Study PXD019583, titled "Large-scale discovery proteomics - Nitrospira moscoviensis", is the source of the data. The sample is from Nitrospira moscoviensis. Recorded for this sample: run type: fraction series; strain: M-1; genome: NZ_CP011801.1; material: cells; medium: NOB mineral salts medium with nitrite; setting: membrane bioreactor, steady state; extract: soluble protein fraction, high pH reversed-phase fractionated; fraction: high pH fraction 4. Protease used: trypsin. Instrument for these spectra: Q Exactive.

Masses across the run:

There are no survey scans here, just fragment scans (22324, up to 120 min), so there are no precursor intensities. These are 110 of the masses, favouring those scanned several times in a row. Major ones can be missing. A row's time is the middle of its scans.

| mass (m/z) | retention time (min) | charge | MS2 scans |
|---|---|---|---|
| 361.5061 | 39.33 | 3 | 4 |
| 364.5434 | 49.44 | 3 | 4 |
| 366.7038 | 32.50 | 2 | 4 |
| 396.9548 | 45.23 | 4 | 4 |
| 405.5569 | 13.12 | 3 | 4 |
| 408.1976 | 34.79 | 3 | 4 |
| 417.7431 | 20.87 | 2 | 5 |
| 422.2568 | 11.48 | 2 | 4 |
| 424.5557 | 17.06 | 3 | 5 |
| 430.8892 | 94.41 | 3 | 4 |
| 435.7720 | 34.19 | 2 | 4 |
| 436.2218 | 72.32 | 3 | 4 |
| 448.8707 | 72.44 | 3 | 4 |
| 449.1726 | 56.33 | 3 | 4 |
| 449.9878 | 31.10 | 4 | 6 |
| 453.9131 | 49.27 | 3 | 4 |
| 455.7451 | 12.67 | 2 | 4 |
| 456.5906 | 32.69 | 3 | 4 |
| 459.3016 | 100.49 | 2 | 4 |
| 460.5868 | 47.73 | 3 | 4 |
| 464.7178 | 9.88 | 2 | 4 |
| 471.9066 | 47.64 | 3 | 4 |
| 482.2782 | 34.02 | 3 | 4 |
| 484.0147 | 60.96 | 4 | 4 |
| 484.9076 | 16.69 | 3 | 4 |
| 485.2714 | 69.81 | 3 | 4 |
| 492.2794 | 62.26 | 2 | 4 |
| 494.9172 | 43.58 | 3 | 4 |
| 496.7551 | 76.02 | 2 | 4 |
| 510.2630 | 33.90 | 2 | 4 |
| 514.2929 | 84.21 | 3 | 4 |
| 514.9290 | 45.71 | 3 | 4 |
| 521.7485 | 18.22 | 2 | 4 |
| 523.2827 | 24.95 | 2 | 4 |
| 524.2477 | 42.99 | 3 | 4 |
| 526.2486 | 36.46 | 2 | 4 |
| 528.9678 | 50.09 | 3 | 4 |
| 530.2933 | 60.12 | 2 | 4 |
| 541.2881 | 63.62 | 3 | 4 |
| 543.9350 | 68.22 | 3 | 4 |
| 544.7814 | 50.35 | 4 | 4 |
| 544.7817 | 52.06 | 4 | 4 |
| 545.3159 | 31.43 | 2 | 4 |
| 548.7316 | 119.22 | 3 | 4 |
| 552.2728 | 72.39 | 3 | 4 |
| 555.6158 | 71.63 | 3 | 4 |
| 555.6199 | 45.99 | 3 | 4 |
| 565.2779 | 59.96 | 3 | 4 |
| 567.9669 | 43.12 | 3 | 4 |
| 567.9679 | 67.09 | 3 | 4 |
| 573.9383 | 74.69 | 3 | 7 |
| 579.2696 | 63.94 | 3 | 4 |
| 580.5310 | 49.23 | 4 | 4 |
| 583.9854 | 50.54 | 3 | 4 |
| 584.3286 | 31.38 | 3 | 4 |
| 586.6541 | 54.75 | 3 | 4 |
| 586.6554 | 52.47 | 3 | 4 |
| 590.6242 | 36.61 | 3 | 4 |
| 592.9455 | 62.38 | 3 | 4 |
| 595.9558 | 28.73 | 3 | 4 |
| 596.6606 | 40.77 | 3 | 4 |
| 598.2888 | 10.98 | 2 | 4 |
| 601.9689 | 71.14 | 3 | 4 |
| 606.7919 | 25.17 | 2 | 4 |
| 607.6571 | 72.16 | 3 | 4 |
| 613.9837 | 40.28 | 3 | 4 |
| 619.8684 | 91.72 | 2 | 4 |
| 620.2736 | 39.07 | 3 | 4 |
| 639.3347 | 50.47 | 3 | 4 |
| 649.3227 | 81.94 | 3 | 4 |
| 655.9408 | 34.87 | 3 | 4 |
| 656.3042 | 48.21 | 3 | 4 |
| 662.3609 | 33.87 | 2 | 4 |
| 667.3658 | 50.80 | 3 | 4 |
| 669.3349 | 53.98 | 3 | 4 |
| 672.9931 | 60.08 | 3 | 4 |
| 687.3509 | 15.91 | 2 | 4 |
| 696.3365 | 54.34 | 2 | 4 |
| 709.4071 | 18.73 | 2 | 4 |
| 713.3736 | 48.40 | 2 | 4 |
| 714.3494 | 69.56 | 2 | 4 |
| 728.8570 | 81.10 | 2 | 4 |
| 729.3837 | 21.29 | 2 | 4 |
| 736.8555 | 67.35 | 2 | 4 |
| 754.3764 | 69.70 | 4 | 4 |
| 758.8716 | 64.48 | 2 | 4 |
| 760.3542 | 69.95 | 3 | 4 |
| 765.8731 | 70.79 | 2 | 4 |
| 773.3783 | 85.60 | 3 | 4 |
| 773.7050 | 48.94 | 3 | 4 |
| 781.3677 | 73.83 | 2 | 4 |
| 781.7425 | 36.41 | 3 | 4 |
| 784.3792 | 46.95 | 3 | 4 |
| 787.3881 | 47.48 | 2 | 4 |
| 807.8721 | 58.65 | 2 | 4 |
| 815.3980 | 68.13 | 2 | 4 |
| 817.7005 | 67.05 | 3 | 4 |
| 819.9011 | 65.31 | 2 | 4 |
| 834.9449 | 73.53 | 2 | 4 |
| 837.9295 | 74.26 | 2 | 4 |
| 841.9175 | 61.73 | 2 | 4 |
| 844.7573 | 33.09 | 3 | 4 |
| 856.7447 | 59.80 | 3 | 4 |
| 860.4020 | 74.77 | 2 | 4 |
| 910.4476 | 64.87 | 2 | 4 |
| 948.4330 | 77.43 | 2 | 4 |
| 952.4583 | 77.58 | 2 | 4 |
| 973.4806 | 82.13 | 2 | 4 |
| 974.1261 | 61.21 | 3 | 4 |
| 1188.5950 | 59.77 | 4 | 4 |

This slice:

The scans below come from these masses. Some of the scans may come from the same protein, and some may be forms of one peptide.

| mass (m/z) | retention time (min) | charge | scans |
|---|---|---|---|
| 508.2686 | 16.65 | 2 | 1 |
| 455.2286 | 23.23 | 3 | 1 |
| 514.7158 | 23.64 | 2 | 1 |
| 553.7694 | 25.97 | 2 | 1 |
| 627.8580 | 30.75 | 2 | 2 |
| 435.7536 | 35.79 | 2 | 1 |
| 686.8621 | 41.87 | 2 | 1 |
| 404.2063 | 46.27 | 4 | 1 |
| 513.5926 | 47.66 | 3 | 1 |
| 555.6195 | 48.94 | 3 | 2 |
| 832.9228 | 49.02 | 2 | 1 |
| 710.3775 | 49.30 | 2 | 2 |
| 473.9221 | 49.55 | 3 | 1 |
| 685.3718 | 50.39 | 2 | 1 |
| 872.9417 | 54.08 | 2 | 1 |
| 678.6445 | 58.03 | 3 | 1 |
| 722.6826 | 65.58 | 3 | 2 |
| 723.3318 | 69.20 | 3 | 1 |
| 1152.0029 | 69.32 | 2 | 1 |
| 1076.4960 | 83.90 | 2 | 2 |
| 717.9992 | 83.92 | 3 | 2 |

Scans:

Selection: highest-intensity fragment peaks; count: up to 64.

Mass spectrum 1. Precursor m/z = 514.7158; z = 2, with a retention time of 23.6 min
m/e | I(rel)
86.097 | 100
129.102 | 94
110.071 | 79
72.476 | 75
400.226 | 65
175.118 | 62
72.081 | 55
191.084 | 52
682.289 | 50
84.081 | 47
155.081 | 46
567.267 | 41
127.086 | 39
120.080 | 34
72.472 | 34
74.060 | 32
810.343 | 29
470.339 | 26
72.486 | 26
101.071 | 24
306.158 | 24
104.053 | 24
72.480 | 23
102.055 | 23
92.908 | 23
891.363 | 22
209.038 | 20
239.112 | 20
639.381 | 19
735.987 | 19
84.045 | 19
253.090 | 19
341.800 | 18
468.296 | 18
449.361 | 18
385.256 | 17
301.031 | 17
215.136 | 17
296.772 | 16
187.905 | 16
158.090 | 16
Peak assignments:
175.118  y1+
191.084  a2+
682.289  y5+
155.081  b2-CH4SO+
567.267  y4+
120.080  imm. F
810.343  y6+
101.071  imm. Q
306.158  y2+
104.053  imm. M
84.045  imm. Q-NH3
158.090  y1-NH3+
Proposed peptides:
1. M(+15.99)AQDFNMR (99%)
From: DNA gyrase subunit A (gyrA, A0A0K2G694)

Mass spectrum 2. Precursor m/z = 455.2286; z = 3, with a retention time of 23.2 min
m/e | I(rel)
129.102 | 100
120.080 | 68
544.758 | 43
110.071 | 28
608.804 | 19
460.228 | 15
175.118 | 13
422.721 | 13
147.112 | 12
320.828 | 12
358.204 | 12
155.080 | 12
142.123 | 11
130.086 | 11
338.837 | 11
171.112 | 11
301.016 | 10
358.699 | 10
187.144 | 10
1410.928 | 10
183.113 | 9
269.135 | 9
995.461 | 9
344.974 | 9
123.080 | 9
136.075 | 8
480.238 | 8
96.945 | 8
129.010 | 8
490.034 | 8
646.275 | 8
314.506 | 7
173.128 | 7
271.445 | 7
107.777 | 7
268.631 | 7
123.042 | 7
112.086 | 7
Peak assignments:
120.080  imm. F
544.758  y9++
608.804  y10++
460.228  y4+
175.118  y1+
422.721  y7++
358.204  y6++
480.238  y8++
112.086  imm. R-NH3
Proposed peptides:
1. FKEDEVRPMGR (99%)
From: DNA gyrase subunit A (gyrA, A0A0K2G694)

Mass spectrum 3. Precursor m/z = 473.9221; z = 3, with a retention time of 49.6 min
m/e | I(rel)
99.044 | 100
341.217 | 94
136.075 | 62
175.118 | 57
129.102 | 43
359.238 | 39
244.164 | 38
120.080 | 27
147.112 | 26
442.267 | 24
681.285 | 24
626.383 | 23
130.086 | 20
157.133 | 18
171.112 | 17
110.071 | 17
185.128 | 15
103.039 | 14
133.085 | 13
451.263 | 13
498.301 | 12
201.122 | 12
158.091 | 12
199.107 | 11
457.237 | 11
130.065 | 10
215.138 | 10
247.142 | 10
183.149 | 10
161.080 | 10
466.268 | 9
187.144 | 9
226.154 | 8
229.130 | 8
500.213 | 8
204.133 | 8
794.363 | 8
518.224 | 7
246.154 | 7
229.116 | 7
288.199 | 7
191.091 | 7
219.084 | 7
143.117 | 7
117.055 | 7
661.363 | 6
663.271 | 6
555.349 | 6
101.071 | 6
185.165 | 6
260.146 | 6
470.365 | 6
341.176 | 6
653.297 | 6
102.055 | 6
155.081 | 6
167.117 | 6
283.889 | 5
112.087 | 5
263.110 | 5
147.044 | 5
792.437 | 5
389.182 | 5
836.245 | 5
Peak assignments:
341.217  y3+
136.075  imm. Y
129.102  y1-H2O+
244.164  y2+
147.112  y1+
442.267  y4+
681.285  b5+
626.383  y6+
130.086  y1-NH3+
171.112  y3++
226.154  y2-H2O+
500.213  b4-H2O+
794.363  b6+
518.224  b4+
663.271  b5-H2O+
555.349  y5+
260.146  b2+
653.297  a5+
102.055  imm. E
389.182  b3+
Proposed peptides:
1. KMEEYLAITPPK (99%)
From: Metal-dependent carboxypeptidase (NITMOv2_0918, A0A0K2G9S9)

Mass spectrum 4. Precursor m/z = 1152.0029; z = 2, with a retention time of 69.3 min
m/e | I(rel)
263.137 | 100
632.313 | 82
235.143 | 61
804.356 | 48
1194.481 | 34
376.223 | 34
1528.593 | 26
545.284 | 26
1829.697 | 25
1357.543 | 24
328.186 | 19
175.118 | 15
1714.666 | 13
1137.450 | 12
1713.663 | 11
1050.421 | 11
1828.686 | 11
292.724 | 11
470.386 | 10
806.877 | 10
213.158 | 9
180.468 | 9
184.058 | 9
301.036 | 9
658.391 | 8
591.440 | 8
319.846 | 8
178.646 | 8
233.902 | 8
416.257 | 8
Peak assignments:
263.137  b2+
632.313  y6+
235.143  a2+
804.356  y8+
1194.481  y12+
376.223  b3+
1528.593  y15+
545.284  y5+
1357.543  y13+
328.186  int(LVD)
175.118  y1+
1714.666  y17+ isotope
1137.450  y11+
1713.663  y17+
1050.421  y10+
1828.686  y18+
213.158  int(VL)
Proposed peptides:
1. YVLVDGQGNYGSMDGDSPAAMR (99%)
From: DNA gyrase subunit A (gyrA, A0A0K2G694)

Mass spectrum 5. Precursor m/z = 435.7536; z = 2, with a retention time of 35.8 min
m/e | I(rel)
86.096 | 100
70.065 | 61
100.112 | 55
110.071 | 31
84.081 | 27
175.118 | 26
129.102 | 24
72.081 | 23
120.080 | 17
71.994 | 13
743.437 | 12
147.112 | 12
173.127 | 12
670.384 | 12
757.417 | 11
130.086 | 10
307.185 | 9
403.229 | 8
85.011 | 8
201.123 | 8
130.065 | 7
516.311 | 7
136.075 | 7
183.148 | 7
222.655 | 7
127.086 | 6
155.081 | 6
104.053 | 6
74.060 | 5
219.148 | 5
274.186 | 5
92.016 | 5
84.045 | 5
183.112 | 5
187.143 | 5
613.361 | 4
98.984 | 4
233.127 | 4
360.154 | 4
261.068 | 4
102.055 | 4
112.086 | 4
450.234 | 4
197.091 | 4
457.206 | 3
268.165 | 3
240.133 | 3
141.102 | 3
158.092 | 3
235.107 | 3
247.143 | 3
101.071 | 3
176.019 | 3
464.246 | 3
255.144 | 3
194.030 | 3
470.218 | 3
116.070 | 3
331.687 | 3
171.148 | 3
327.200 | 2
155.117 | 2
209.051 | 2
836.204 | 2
Peak assignments:
86.096  imm. L/I
70.065  imm. P
175.118  y1+
173.127  a2+
670.384  y6+
757.417  y7+
307.185  y5++
403.229  y3+
201.123  b2+
516.311  y4+
127.086  int(GP-CO)
155.081  int(GP)
183.112  b2-H2O+
613.361  y5+
112.086  imm. R-NH3
268.165  int(GPL)
240.133  b3-H2O+
158.092  y1-NH3+
Proposed peptides:
1. LSGPLLDR (99%)
From: AAA+ ATPase domain-containing protein (NITMOv2_2237, A0A0K2GCH9)

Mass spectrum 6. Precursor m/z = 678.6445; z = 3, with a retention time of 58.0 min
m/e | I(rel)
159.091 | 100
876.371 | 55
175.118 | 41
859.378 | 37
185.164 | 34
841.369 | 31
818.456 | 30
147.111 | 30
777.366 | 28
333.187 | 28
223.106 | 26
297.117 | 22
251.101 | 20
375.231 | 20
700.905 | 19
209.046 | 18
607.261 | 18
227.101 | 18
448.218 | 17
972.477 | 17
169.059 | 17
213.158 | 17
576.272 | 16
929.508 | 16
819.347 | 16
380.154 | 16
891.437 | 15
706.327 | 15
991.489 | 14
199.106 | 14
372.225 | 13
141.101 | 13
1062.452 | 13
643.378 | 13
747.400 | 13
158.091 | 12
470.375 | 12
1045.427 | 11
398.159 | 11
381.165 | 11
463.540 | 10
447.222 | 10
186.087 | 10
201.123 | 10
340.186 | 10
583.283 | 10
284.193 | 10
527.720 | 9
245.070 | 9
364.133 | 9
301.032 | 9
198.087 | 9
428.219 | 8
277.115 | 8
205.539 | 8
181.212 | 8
Peak assignments:
159.091  imm. W
876.371  y8+
175.118  y1+
859.378  b8+
841.369  b8-H2O+
333.187  y3+
448.218  y4+
972.477  b9+
576.272  y5+
819.347  y7+
1062.452  y9+
158.091  y1-NH3+
1045.427  y9-NH3+
277.115  b2+
Proposed peptides:
1. EFLHSSSALWGNEQDSAR (99%)
From: Putative Response regulator with HD domain (NITMOv2_1447, A0A0K2GAG8)

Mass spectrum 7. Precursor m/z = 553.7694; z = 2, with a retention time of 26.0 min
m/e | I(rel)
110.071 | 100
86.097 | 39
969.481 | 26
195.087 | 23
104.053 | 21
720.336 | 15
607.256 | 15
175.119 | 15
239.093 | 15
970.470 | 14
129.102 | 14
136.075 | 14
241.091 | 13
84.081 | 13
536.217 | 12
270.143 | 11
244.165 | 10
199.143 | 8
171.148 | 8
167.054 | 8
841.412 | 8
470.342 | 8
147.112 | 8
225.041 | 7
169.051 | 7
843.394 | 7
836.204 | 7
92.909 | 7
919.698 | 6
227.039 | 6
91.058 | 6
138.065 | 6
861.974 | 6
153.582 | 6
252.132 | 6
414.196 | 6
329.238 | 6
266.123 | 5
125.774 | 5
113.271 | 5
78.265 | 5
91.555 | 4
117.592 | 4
Peak assignments:
110.071  imm. H
86.097  imm. L/I
969.481  y9+
195.087  b2+
104.053  imm. M
175.119  y1+
136.075  imm. Y
841.412  y7+
266.123  b3+
Proposed peptides:
1. HGATSIMAYR (90%)
From: Glutamate--tRNA ligase (gltX, A0A0K2GIC9)

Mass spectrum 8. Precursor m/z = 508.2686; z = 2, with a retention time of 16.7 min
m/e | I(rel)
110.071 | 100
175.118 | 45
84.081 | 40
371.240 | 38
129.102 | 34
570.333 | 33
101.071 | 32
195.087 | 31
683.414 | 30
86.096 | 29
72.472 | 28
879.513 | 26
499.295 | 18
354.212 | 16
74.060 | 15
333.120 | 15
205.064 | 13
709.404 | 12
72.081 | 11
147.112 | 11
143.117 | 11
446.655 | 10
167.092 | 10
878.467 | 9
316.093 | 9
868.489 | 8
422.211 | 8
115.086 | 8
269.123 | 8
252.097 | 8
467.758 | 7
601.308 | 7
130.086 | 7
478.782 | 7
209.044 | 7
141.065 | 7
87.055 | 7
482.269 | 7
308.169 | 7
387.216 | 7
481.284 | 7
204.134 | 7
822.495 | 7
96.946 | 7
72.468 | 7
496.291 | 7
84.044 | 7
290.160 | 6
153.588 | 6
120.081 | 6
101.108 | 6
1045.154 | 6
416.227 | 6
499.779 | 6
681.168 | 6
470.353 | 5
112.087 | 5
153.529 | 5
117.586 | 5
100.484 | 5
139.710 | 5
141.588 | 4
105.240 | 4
Peak assignments:
175.118  y1+
371.240  y3+
570.333  y5+
101.071  imm. Q
683.414  y6+
86.096  imm. L/I
499.295  y4+
354.212  y3-NH3+
333.120  b3+
205.064  b2+
72.081  imm. V
316.093  b3-NH3+
868.489  y8+
269.123  b3-CH4SO+
141.065  b2-CH4SO+
482.269  y4-NH3+
481.284  y4-H2O+
84.044  imm. Q-NH3
112.087  imm. R-NH3
Proposed peptides:
1. M(+15.99)GQLAQPVR (99%)
From: Glutamate--tRNA ligase (gltX, A0A0K2GIC9)

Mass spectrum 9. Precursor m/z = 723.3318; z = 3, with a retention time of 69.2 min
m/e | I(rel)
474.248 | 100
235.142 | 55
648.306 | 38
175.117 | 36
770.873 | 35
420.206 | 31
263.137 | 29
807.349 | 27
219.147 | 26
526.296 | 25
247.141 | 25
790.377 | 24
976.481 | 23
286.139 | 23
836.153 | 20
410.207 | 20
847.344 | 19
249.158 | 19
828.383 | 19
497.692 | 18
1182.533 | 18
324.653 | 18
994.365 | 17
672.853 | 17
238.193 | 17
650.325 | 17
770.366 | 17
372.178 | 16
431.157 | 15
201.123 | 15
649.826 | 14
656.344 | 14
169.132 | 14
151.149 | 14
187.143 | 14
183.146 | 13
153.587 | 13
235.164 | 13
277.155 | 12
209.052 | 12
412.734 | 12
Peak assignments:
648.306  y6+
420.206  y4+
790.377  y8+
976.481  y10+
847.344  b7+
249.158  a2+
324.653  y6++
994.365  b8+
431.157  int(PMSD)
201.123  y2-NH3+
277.155  b2+
Proposed peptides:
1. YLDDPDQM(+15.99)VVSVAAPMSDAK (90%)
From: Large ribosomal subunit protein bL25 (rplY, A0A0K2G7Z5)
Likely interfering peptide: YVFVESMDPAMR [z=2] - y1+ 175.117, b2+ 263.137, b3+ 410.207, y4+ 474.248, y7+ 807.349, y10+ 1182.533

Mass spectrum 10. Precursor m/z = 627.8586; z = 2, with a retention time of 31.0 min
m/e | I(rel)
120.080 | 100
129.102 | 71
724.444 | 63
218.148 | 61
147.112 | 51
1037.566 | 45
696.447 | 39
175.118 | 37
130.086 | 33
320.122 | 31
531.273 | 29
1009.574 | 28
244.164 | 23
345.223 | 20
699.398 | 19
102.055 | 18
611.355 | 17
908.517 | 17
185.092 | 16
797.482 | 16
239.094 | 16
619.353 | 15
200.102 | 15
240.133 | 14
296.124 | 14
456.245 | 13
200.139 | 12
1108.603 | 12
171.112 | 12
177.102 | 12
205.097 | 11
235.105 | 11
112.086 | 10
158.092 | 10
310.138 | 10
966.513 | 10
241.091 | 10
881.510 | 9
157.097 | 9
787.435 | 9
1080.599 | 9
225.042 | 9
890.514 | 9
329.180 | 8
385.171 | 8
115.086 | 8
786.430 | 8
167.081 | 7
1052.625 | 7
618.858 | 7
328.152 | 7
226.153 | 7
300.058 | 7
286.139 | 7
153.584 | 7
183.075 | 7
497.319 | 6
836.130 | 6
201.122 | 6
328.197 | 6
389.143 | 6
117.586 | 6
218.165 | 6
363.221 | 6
Peak assignments:
129.102  y1-H2O+
724.444  b7+
218.148  y2+
147.112  y1+
1037.566  b10+
696.447  a7+
130.086  y1-NH3+
531.273  y5+
1009.574  a10+
102.055  imm. E
611.355  b6+
908.517  b9+
619.353  prec-NH3++
200.139  y2-H2O+
1108.603  b11+
112.086  imm. R-NH3
1080.599  y11-H2O+
890.514  b9-H2O+
329.180  y3-H2O+
385.171  int(PSEA)
618.858  prec-H2O++
497.319  b4+
201.122  y2-NH3+
Proposed peptides:
1. RLQVGGLPSEAK (99%)
From: ATP synthase epsilon chain (atpC, A0A0K2G708)

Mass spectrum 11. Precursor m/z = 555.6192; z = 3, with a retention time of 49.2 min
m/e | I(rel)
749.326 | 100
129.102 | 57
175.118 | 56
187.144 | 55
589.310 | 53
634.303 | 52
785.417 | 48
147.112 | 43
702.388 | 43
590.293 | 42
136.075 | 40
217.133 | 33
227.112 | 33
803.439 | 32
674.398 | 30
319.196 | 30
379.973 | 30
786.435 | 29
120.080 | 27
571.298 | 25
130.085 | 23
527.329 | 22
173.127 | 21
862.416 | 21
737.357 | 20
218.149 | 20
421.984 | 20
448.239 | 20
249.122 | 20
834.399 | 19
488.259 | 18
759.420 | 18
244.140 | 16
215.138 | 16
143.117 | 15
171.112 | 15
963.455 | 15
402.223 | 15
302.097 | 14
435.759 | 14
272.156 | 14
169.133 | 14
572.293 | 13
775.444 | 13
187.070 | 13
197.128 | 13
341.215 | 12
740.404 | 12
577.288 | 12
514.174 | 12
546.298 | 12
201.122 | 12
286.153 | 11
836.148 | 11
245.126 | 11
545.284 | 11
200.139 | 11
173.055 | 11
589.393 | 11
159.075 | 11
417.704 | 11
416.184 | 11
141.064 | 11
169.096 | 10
Peak assignments:
749.326  y7+
129.102  y1-H2O+
187.144  int(TL-CO)
589.310  b5+
634.303  y6+
147.112  y1+
702.388  b6+
217.133  int(PF-CO)
227.112  b2-NH3+
803.439  b7+
674.398  a6+
319.196  y3+
120.080  imm. F
571.298  b5-H2O+
130.085  y1-NH3+
862.416  y8+
218.149  y2+
448.239  y4+
249.122  int(FT)
488.259  b4+
244.140  b2+
215.138  int(TL)
963.455  y9+
402.223  b7++
302.097  int(DGE)
775.444  a7+
187.070  int(GE)
197.128  int(TL-H2O)
577.288  y5+
201.122  y2-NH3+
286.153  b5-H2O++
245.126  int(PF)
200.139  y2-H2O+
173.055  int(DG)
159.075  int(GE-CO)
Proposed peptides:
1. SRPFTLTIDGEETAK (99%)
From: Thioredoxin reductase (trxB, A0A0K2G8Z8)

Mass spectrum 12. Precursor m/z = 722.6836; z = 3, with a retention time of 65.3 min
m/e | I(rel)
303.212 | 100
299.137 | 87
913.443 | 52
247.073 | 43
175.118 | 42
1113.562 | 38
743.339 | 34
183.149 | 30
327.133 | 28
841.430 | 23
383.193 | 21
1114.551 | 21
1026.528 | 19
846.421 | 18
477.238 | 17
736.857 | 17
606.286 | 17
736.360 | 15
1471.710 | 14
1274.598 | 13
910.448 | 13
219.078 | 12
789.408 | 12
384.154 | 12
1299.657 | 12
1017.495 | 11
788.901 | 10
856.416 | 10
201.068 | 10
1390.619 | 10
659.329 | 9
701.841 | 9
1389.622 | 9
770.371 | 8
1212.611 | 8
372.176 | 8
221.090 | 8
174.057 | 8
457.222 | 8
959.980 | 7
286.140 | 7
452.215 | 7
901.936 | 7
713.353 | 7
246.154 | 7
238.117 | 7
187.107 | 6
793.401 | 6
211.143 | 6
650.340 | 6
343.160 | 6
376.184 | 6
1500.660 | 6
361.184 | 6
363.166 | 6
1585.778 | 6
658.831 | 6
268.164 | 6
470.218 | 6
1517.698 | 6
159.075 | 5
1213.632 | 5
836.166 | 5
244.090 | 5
Peak assignments:
299.137  a2+
913.443  y8+
175.118  y1+
1113.562  y10+
743.339  y6+
183.149  int(PL-CO)
327.133  b2+
841.430  y16++
383.193  int(PLGD)
1026.528  y9+
477.238  y4+
736.857  y14++ isotope
606.286  y5+
736.360  y14++
1471.710  y14+
384.154  b3+
1299.657  y12+
856.416  y7+
1212.611  y11+
372.176  y6++
221.090  int(YG)
457.222  y8++
286.140  int(LGD)
187.107  int(SV)
211.143  int(PL)
650.340  y12++
363.166  y6-H2O++
268.164  int(PLG)
159.075  int(GT)
Proposed peptides:
1. YYGTPLGDSVSLGIHESQSR (99%)
From: Metal-dependent carboxypeptidase (NITMOv2_0918, A0A0K2G9S9)

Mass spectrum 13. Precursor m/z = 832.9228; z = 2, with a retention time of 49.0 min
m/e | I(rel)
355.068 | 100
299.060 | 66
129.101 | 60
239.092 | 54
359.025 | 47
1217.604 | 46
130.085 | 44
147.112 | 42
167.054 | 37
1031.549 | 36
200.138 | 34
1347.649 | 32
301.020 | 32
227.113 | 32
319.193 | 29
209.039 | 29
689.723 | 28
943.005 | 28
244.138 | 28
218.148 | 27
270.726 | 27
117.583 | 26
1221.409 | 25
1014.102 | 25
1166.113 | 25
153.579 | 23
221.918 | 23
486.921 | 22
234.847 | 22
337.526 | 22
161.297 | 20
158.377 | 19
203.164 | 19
Same neutral mass as scan 11, at another charge and at about the same time. The peaks in common include that scan's b2+, y1+, y2+ and y3+.
Peak assignments:
129.101  y1-H2O+
1217.604  b11+
130.085  y1-NH3+
147.112  y1+
1031.549  b9+
200.138  y2-H2O+
227.113  b2-NH3+
319.193  y3+
244.138  b2+
218.148  y2+
Proposed peptides:
1. SRPFTLTIDGEETAK (90%)
From: Thioredoxin reductase (trxB, A0A0K2G8Z8)

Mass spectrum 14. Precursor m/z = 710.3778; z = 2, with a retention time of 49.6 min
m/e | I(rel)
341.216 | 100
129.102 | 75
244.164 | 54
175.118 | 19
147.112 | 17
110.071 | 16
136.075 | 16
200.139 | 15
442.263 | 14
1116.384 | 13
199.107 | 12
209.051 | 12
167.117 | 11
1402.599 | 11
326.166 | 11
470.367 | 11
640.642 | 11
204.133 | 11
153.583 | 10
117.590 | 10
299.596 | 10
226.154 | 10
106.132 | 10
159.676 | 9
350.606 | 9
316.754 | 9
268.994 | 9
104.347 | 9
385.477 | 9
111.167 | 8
Same neutral mass as scan 3, at another charge and at about the same time. Shared peaks include scan 3's y1+, y2+, y3+ and y4+.
Peak assignments:
341.216  y3+
129.102  y1-H2O+
244.164  y2+
147.112  y1+
136.075  imm. Y
442.263  y4+
226.154  y2-H2O+
Proposed peptides:
1. KMEEYLAITPPK (90%)
From: Metal-dependent carboxypeptidase (NITMOv2_0918, A0A0K2G9S9)

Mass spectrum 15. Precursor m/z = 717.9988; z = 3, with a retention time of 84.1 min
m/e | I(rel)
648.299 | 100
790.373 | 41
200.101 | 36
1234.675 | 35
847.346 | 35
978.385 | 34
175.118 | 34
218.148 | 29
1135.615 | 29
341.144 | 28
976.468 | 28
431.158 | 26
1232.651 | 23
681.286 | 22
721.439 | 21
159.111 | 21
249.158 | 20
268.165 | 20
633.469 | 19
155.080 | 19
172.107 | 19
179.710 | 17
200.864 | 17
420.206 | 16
Compared with scan 9, this peptide measures about 16.00 Da lighter. Recurring here: scan 9's b7+, y4+, y6+, y8+ and y10+. Shifted by that mass: scan 9's b8+ to 978.385.
Peak assignments:
648.299  y6+
790.373  y8+
847.346  b7+
978.385  b8+
218.148  y2+
341.144  int(PDQ)
976.468  y10+
431.158  int(PMSD)
249.158  a2+
420.206  y4+
Proposed peptides:
1. YLDDPDQMVVSVAAPMSDAK (90%)
From: Large ribosomal subunit protein bL25 (rplY, A0A0K2G7Z5)

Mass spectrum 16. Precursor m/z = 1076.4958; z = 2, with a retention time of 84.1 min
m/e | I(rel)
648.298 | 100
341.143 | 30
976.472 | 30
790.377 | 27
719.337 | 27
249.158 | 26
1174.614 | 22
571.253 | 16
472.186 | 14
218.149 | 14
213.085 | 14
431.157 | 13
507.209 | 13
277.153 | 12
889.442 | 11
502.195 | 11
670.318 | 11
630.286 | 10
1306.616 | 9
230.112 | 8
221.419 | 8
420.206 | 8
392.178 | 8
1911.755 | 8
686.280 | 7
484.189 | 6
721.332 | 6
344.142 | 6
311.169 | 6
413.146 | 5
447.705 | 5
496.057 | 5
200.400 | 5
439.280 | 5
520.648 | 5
The same neutral mass as scan 15, at another charge and at about the same time. The peaks in common include scan 15's y2+, y4+, y6+, y8+ and y10+.
Peak assignments:
648.298  y6+
341.143  int(PDQ)
976.472  y10+
790.377  y8+
719.337  y7+
249.158  a2+
1174.614  y12+
571.253  int(PDQMV)
472.186  int(PDQM)
218.149  y2+
213.085  int(DP)
431.157  int(PMSD)
507.209  b4+
277.153  b2+
889.442  y9+
502.195  int(PMSDA)
670.318  int(PDQMVV)
630.286  y6-H2O+
420.206  y4+
392.178  b3+
344.142  int(LDD)
Proposed peptides:
1. YLDDPDQMVVSVAAPMSDAK (99%)
From: Large ribosomal subunit protein bL25 (rplY, A0A0K2G7Z5)

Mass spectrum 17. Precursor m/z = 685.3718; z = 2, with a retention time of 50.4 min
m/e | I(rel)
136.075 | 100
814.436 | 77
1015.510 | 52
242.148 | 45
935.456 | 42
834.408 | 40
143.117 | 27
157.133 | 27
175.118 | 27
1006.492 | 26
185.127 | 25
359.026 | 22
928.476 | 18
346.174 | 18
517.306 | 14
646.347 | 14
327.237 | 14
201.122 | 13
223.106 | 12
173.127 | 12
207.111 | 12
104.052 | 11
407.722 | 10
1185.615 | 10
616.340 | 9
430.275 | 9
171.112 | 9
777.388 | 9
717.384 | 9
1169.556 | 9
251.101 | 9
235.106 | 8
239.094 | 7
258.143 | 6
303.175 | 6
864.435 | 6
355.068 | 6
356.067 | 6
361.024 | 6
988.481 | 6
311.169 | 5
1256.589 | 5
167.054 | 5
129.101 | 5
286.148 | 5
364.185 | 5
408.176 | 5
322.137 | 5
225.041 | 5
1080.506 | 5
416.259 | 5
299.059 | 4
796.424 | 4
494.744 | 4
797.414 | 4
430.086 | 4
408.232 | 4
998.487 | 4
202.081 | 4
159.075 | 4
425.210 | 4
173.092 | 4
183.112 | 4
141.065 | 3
Peak assignments:
814.436  y8+
1015.510  y10+
242.148  b3+
157.133  a2+
175.118  y1+
185.127  b2+
928.476  y9+
407.722  y8++
1185.615  y12+
616.340  y6+
430.275  y4+
717.384  y7+
258.143  int(GIS)
796.424  y8-H2O+
797.414  y8-NH3+
998.487  y10-NH3+
Proposed peptides:
1. ALGISNPTGEAALR (99%)
From: Glutamate--tRNA ligase (gltX, A0A0K2GIC9)
Likely interfering peptide: LSYATGMETIQR [z=2] - b2+ 201.122, y2+ 303.175, b3+ 364.185, y3+ 416.259, y4+ 517.306, y5+ 646.347, y6+ 777.388, y7+ 834.408, y8+ 935.456, y9+ 1006.492, y10+ 1169.556, y11+ 1256.589

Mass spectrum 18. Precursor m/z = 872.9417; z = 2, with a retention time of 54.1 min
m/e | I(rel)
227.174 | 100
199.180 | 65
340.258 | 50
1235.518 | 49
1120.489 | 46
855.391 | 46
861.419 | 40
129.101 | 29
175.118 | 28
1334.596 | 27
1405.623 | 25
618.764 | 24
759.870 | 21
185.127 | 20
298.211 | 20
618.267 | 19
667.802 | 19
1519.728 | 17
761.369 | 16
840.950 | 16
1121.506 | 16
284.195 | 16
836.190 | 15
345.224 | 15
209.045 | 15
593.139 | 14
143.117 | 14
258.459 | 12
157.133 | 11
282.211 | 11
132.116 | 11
Peak assignments:
227.174  b2+
199.180  a2+
340.258  b3+
1235.518  y11+
1120.489  y10+
861.419  y7+
175.118  y1+
1334.596  y12+
1405.623  y13+
618.764  y11++ isotope
759.870  y14++
185.127  int(LA)
298.211  int(LLA)
618.267  y11++
667.802  y12++
284.195  int(LAV)
345.224  y3+
157.133  int(LA-CO)
Proposed peptides:
1. ILLAVDGSDHSYEAVR (99%)
From: Putative Universal stress protein (NITMOv2_3831, A0A0K2GGY3)

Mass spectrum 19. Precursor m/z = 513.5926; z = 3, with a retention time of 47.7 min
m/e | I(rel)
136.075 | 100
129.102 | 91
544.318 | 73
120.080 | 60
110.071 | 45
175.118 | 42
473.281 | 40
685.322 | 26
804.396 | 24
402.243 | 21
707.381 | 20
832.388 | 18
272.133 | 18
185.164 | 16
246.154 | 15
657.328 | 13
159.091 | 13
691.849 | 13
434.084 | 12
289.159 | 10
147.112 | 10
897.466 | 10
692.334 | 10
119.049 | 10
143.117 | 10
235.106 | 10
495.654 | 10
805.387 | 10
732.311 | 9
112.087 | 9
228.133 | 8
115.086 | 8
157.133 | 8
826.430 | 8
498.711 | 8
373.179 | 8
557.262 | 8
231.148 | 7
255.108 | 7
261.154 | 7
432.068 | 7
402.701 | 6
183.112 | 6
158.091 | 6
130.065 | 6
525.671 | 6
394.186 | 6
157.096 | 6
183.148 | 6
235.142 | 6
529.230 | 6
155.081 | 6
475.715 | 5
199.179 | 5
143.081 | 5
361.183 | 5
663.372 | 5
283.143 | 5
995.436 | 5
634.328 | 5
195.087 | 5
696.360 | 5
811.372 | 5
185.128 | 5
Peak assignments:
136.075  imm. Y
129.102  a2+
544.318  y5+
120.080  imm. F
175.118  y1+
473.281  y4+
685.322  b6+
804.396  a7+
402.243  y3+
707.381  y6+
832.388  b7+
272.133  y2-NH3+
657.328  a6+
691.849  y11++
289.159  y2+
235.106  int(YA)
112.087  imm. R-NH3
228.133  int(IN)
115.086  int(AA-CO)
157.133  int(AI-CO)
557.262  b5+
158.091  y1-NH3+
157.096  b2+
529.230  int(DREQ)
143.081  int(AA)
634.328  y10++
185.128  int(AI)
Proposed peptides:
1. GVDREQFYAAINR (99%)
From: Metal-dependent carboxypeptidase (NITMOv2_0918, A0A0K2G9S9)

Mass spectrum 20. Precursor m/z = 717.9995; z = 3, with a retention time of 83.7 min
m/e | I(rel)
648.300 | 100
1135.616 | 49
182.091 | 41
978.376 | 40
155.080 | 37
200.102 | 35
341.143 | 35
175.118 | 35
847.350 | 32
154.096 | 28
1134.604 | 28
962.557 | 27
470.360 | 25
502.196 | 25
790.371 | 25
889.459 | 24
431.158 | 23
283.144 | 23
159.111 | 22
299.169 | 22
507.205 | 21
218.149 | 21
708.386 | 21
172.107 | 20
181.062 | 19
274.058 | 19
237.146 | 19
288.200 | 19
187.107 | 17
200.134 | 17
The same neutral mass as scan 16, in a different charge state and at about the same time. The peaks in common include scan 16's b4+, y2+, y6+ and y8+.
Peak assignments:
648.300  y6+
978.376  b8+
341.143  int(PDQ)
847.350  b7+
502.196  int(PMSDA)
790.371  y8+
431.158  int(PMSD)
507.205  b4+
218.149  y2+
Proposed peptides:
1. YLDDPDQMVVSVAAPMSDAK (90%)
From: Large ribosomal subunit protein bL25 (rplY, A0A0K2G7Z5)

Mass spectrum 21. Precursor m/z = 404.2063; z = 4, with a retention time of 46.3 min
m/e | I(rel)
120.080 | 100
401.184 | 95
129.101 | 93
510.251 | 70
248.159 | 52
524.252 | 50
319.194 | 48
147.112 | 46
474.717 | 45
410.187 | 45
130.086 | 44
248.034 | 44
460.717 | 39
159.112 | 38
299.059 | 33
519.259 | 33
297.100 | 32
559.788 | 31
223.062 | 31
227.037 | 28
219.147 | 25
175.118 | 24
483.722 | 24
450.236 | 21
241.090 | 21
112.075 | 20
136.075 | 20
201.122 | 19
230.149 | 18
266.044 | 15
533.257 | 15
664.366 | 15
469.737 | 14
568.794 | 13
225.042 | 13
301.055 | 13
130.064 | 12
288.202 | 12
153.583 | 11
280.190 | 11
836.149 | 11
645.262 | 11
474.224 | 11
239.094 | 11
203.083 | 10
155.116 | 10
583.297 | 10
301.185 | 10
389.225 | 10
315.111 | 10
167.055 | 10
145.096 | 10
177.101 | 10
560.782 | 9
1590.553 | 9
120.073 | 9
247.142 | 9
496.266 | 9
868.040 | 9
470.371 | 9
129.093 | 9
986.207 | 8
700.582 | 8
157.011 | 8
Peak assignments:
120.080  imm. F
401.184  b6-H2O++
129.101  y1-H2O+
248.159  y2+
524.252  b8-H2O++
319.194  y3+
147.112  y1+
474.717  b7-H2O++
410.187  b6++
130.086  y1-NH3+
219.147  int(FV-CO)
483.722  b7++
450.236  y4+
230.149  y2-H2O+
533.257  b8++
645.262  b5-H2O+
203.083  int(MA)
301.185  y3-H2O+
247.142  int(FV)
Proposed peptides:
1. EFRDDRFVVMATK (99%)
From: DNA gyrase subunit A (gyrA, A0A0K2G694)

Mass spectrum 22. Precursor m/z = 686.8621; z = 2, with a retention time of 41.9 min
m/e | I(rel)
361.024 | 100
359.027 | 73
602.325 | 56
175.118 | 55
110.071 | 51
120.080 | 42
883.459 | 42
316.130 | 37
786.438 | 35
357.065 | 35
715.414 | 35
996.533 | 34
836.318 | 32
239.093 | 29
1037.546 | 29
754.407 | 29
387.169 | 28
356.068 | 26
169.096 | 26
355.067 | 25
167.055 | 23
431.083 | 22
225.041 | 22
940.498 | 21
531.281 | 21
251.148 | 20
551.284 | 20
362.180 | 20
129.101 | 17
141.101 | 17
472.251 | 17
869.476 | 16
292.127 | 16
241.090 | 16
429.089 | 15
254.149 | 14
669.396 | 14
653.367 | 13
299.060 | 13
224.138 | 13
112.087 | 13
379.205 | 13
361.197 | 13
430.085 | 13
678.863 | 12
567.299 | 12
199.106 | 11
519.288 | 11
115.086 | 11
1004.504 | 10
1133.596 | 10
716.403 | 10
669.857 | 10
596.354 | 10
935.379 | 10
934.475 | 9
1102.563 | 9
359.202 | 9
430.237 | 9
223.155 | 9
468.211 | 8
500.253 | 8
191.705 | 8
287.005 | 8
Peak assignments:
602.325  y6+
175.118  y1+
316.130  int(PAM(+15.99))
786.438  y8+
715.414  y7+
996.533  b11-H2O+
387.169  int(PAM(+15.99)A)
531.281  y5+
551.284  y11++
869.476  y9-CH4SO+
254.149  b3-H2O+
112.087  imm. R-NH3
519.288  y11-CH4SO++
1004.504  y10+
359.202  y3+
430.237  y4+
500.253  int(PAM(+15.99)AI)
Proposed peptides:
1. ASLPAM(+15.99)AIATAPSR (99%)
From: Putative Response regulator with HD domain (NITMOv2_1447, A0A0K2GAG8)

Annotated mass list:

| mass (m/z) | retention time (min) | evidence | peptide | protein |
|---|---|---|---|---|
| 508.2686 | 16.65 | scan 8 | M(+15.99)GQLAQPVR | gltX |
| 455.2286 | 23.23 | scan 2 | FKEDEVRPMGR | gyrA |
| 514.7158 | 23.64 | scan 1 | M(+15.99)AQDFNMR | gyrA |
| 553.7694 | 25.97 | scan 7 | HGATSIMAYR | gltX |
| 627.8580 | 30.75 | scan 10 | RLQVGGLPSEAK | atpC |
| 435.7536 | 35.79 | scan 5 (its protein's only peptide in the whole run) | LSGPLLDR | AAA+ ATPase domain-containing protein (A0A0K2GCH9) (rests on one peptide) |
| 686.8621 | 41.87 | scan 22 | ASLPAM(+15.99)AIATAPSR | Putative Response regulator with HD domain (A0A0K2GAG8) |
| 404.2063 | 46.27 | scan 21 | EFRDDRFVVMATK | gyrA |
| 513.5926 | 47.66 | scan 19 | GVDREQFYAAINR | Metal-dependent carboxypeptidase (A0A0K2G9S9) |
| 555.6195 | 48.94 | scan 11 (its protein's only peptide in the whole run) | SRPFTLTIDGEETAK | trxB (rests on one peptide) |
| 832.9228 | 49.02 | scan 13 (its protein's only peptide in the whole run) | SRPFTLTIDGEETAK | trxB (rests on one peptide) |
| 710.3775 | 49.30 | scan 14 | KMEEYLAITPPK | Metal-dependent carboxypeptidase (A0A0K2G9S9) |
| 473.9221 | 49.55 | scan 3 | KMEEYLAITPPK | Metal-dependent carboxypeptidase (A0A0K2G9S9) |
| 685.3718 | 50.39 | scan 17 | ALGISNPTGEAALR | gltX |
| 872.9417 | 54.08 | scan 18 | ILLAVDGSDHSYEAVR | Putative Universal stress protein (A0A0K2GGY3) |
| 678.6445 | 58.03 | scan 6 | EFLHSSSALWGNEQDSAR | Putative Response regulator with HD domain (A0A0K2GAG8) |
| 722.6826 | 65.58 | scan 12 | YYGTPLGDSVSLGIHESQSR | Metal-dependent carboxypeptidase (A0A0K2G9S9) |
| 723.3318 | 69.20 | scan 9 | YLDDPDQM(+15.99)VVSVAAPMSDAK | rplY |
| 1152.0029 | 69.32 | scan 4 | YVLVDGQGNYGSMDGDSPAAMR | gyrA |
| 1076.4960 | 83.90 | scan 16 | YLDDPDQMVVSVAAPMSDAK | rplY |
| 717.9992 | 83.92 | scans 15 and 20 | YLDDPDQMVVSVAAPMSDAK | rplY |

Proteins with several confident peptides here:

- Scans 1, 2, 4 and 21: 4 peptides of DNA gyrase subunit A (gyrA, A0A0K2G694). These scans cover residues 91-120, 605-617 and 672-682 of its 824 residues.
- Scans 3, 12, 14 and 19: 3 peptides of Metal-dependent carboxypeptidase (NITMOv2_0918, A0A0K2G9S9). These scans cover residues 289-308, 338-350 and 396-407 of its 510 residues.
- Scans 6 and 22: 2 peptides of Putative Response regulator with HD domain (NITMOv2_1447, A0A0K2GAG8). These scans cover residues 136-153 and 363-376 of its 380 residues.
- Scans 7, 8 and 17: 3 peptides of Glutamate--tRNA ligase (gltX, A0A0K2GIC9). These scans cover residues 128-141, 242-251 and 425-433 of its 471 residues.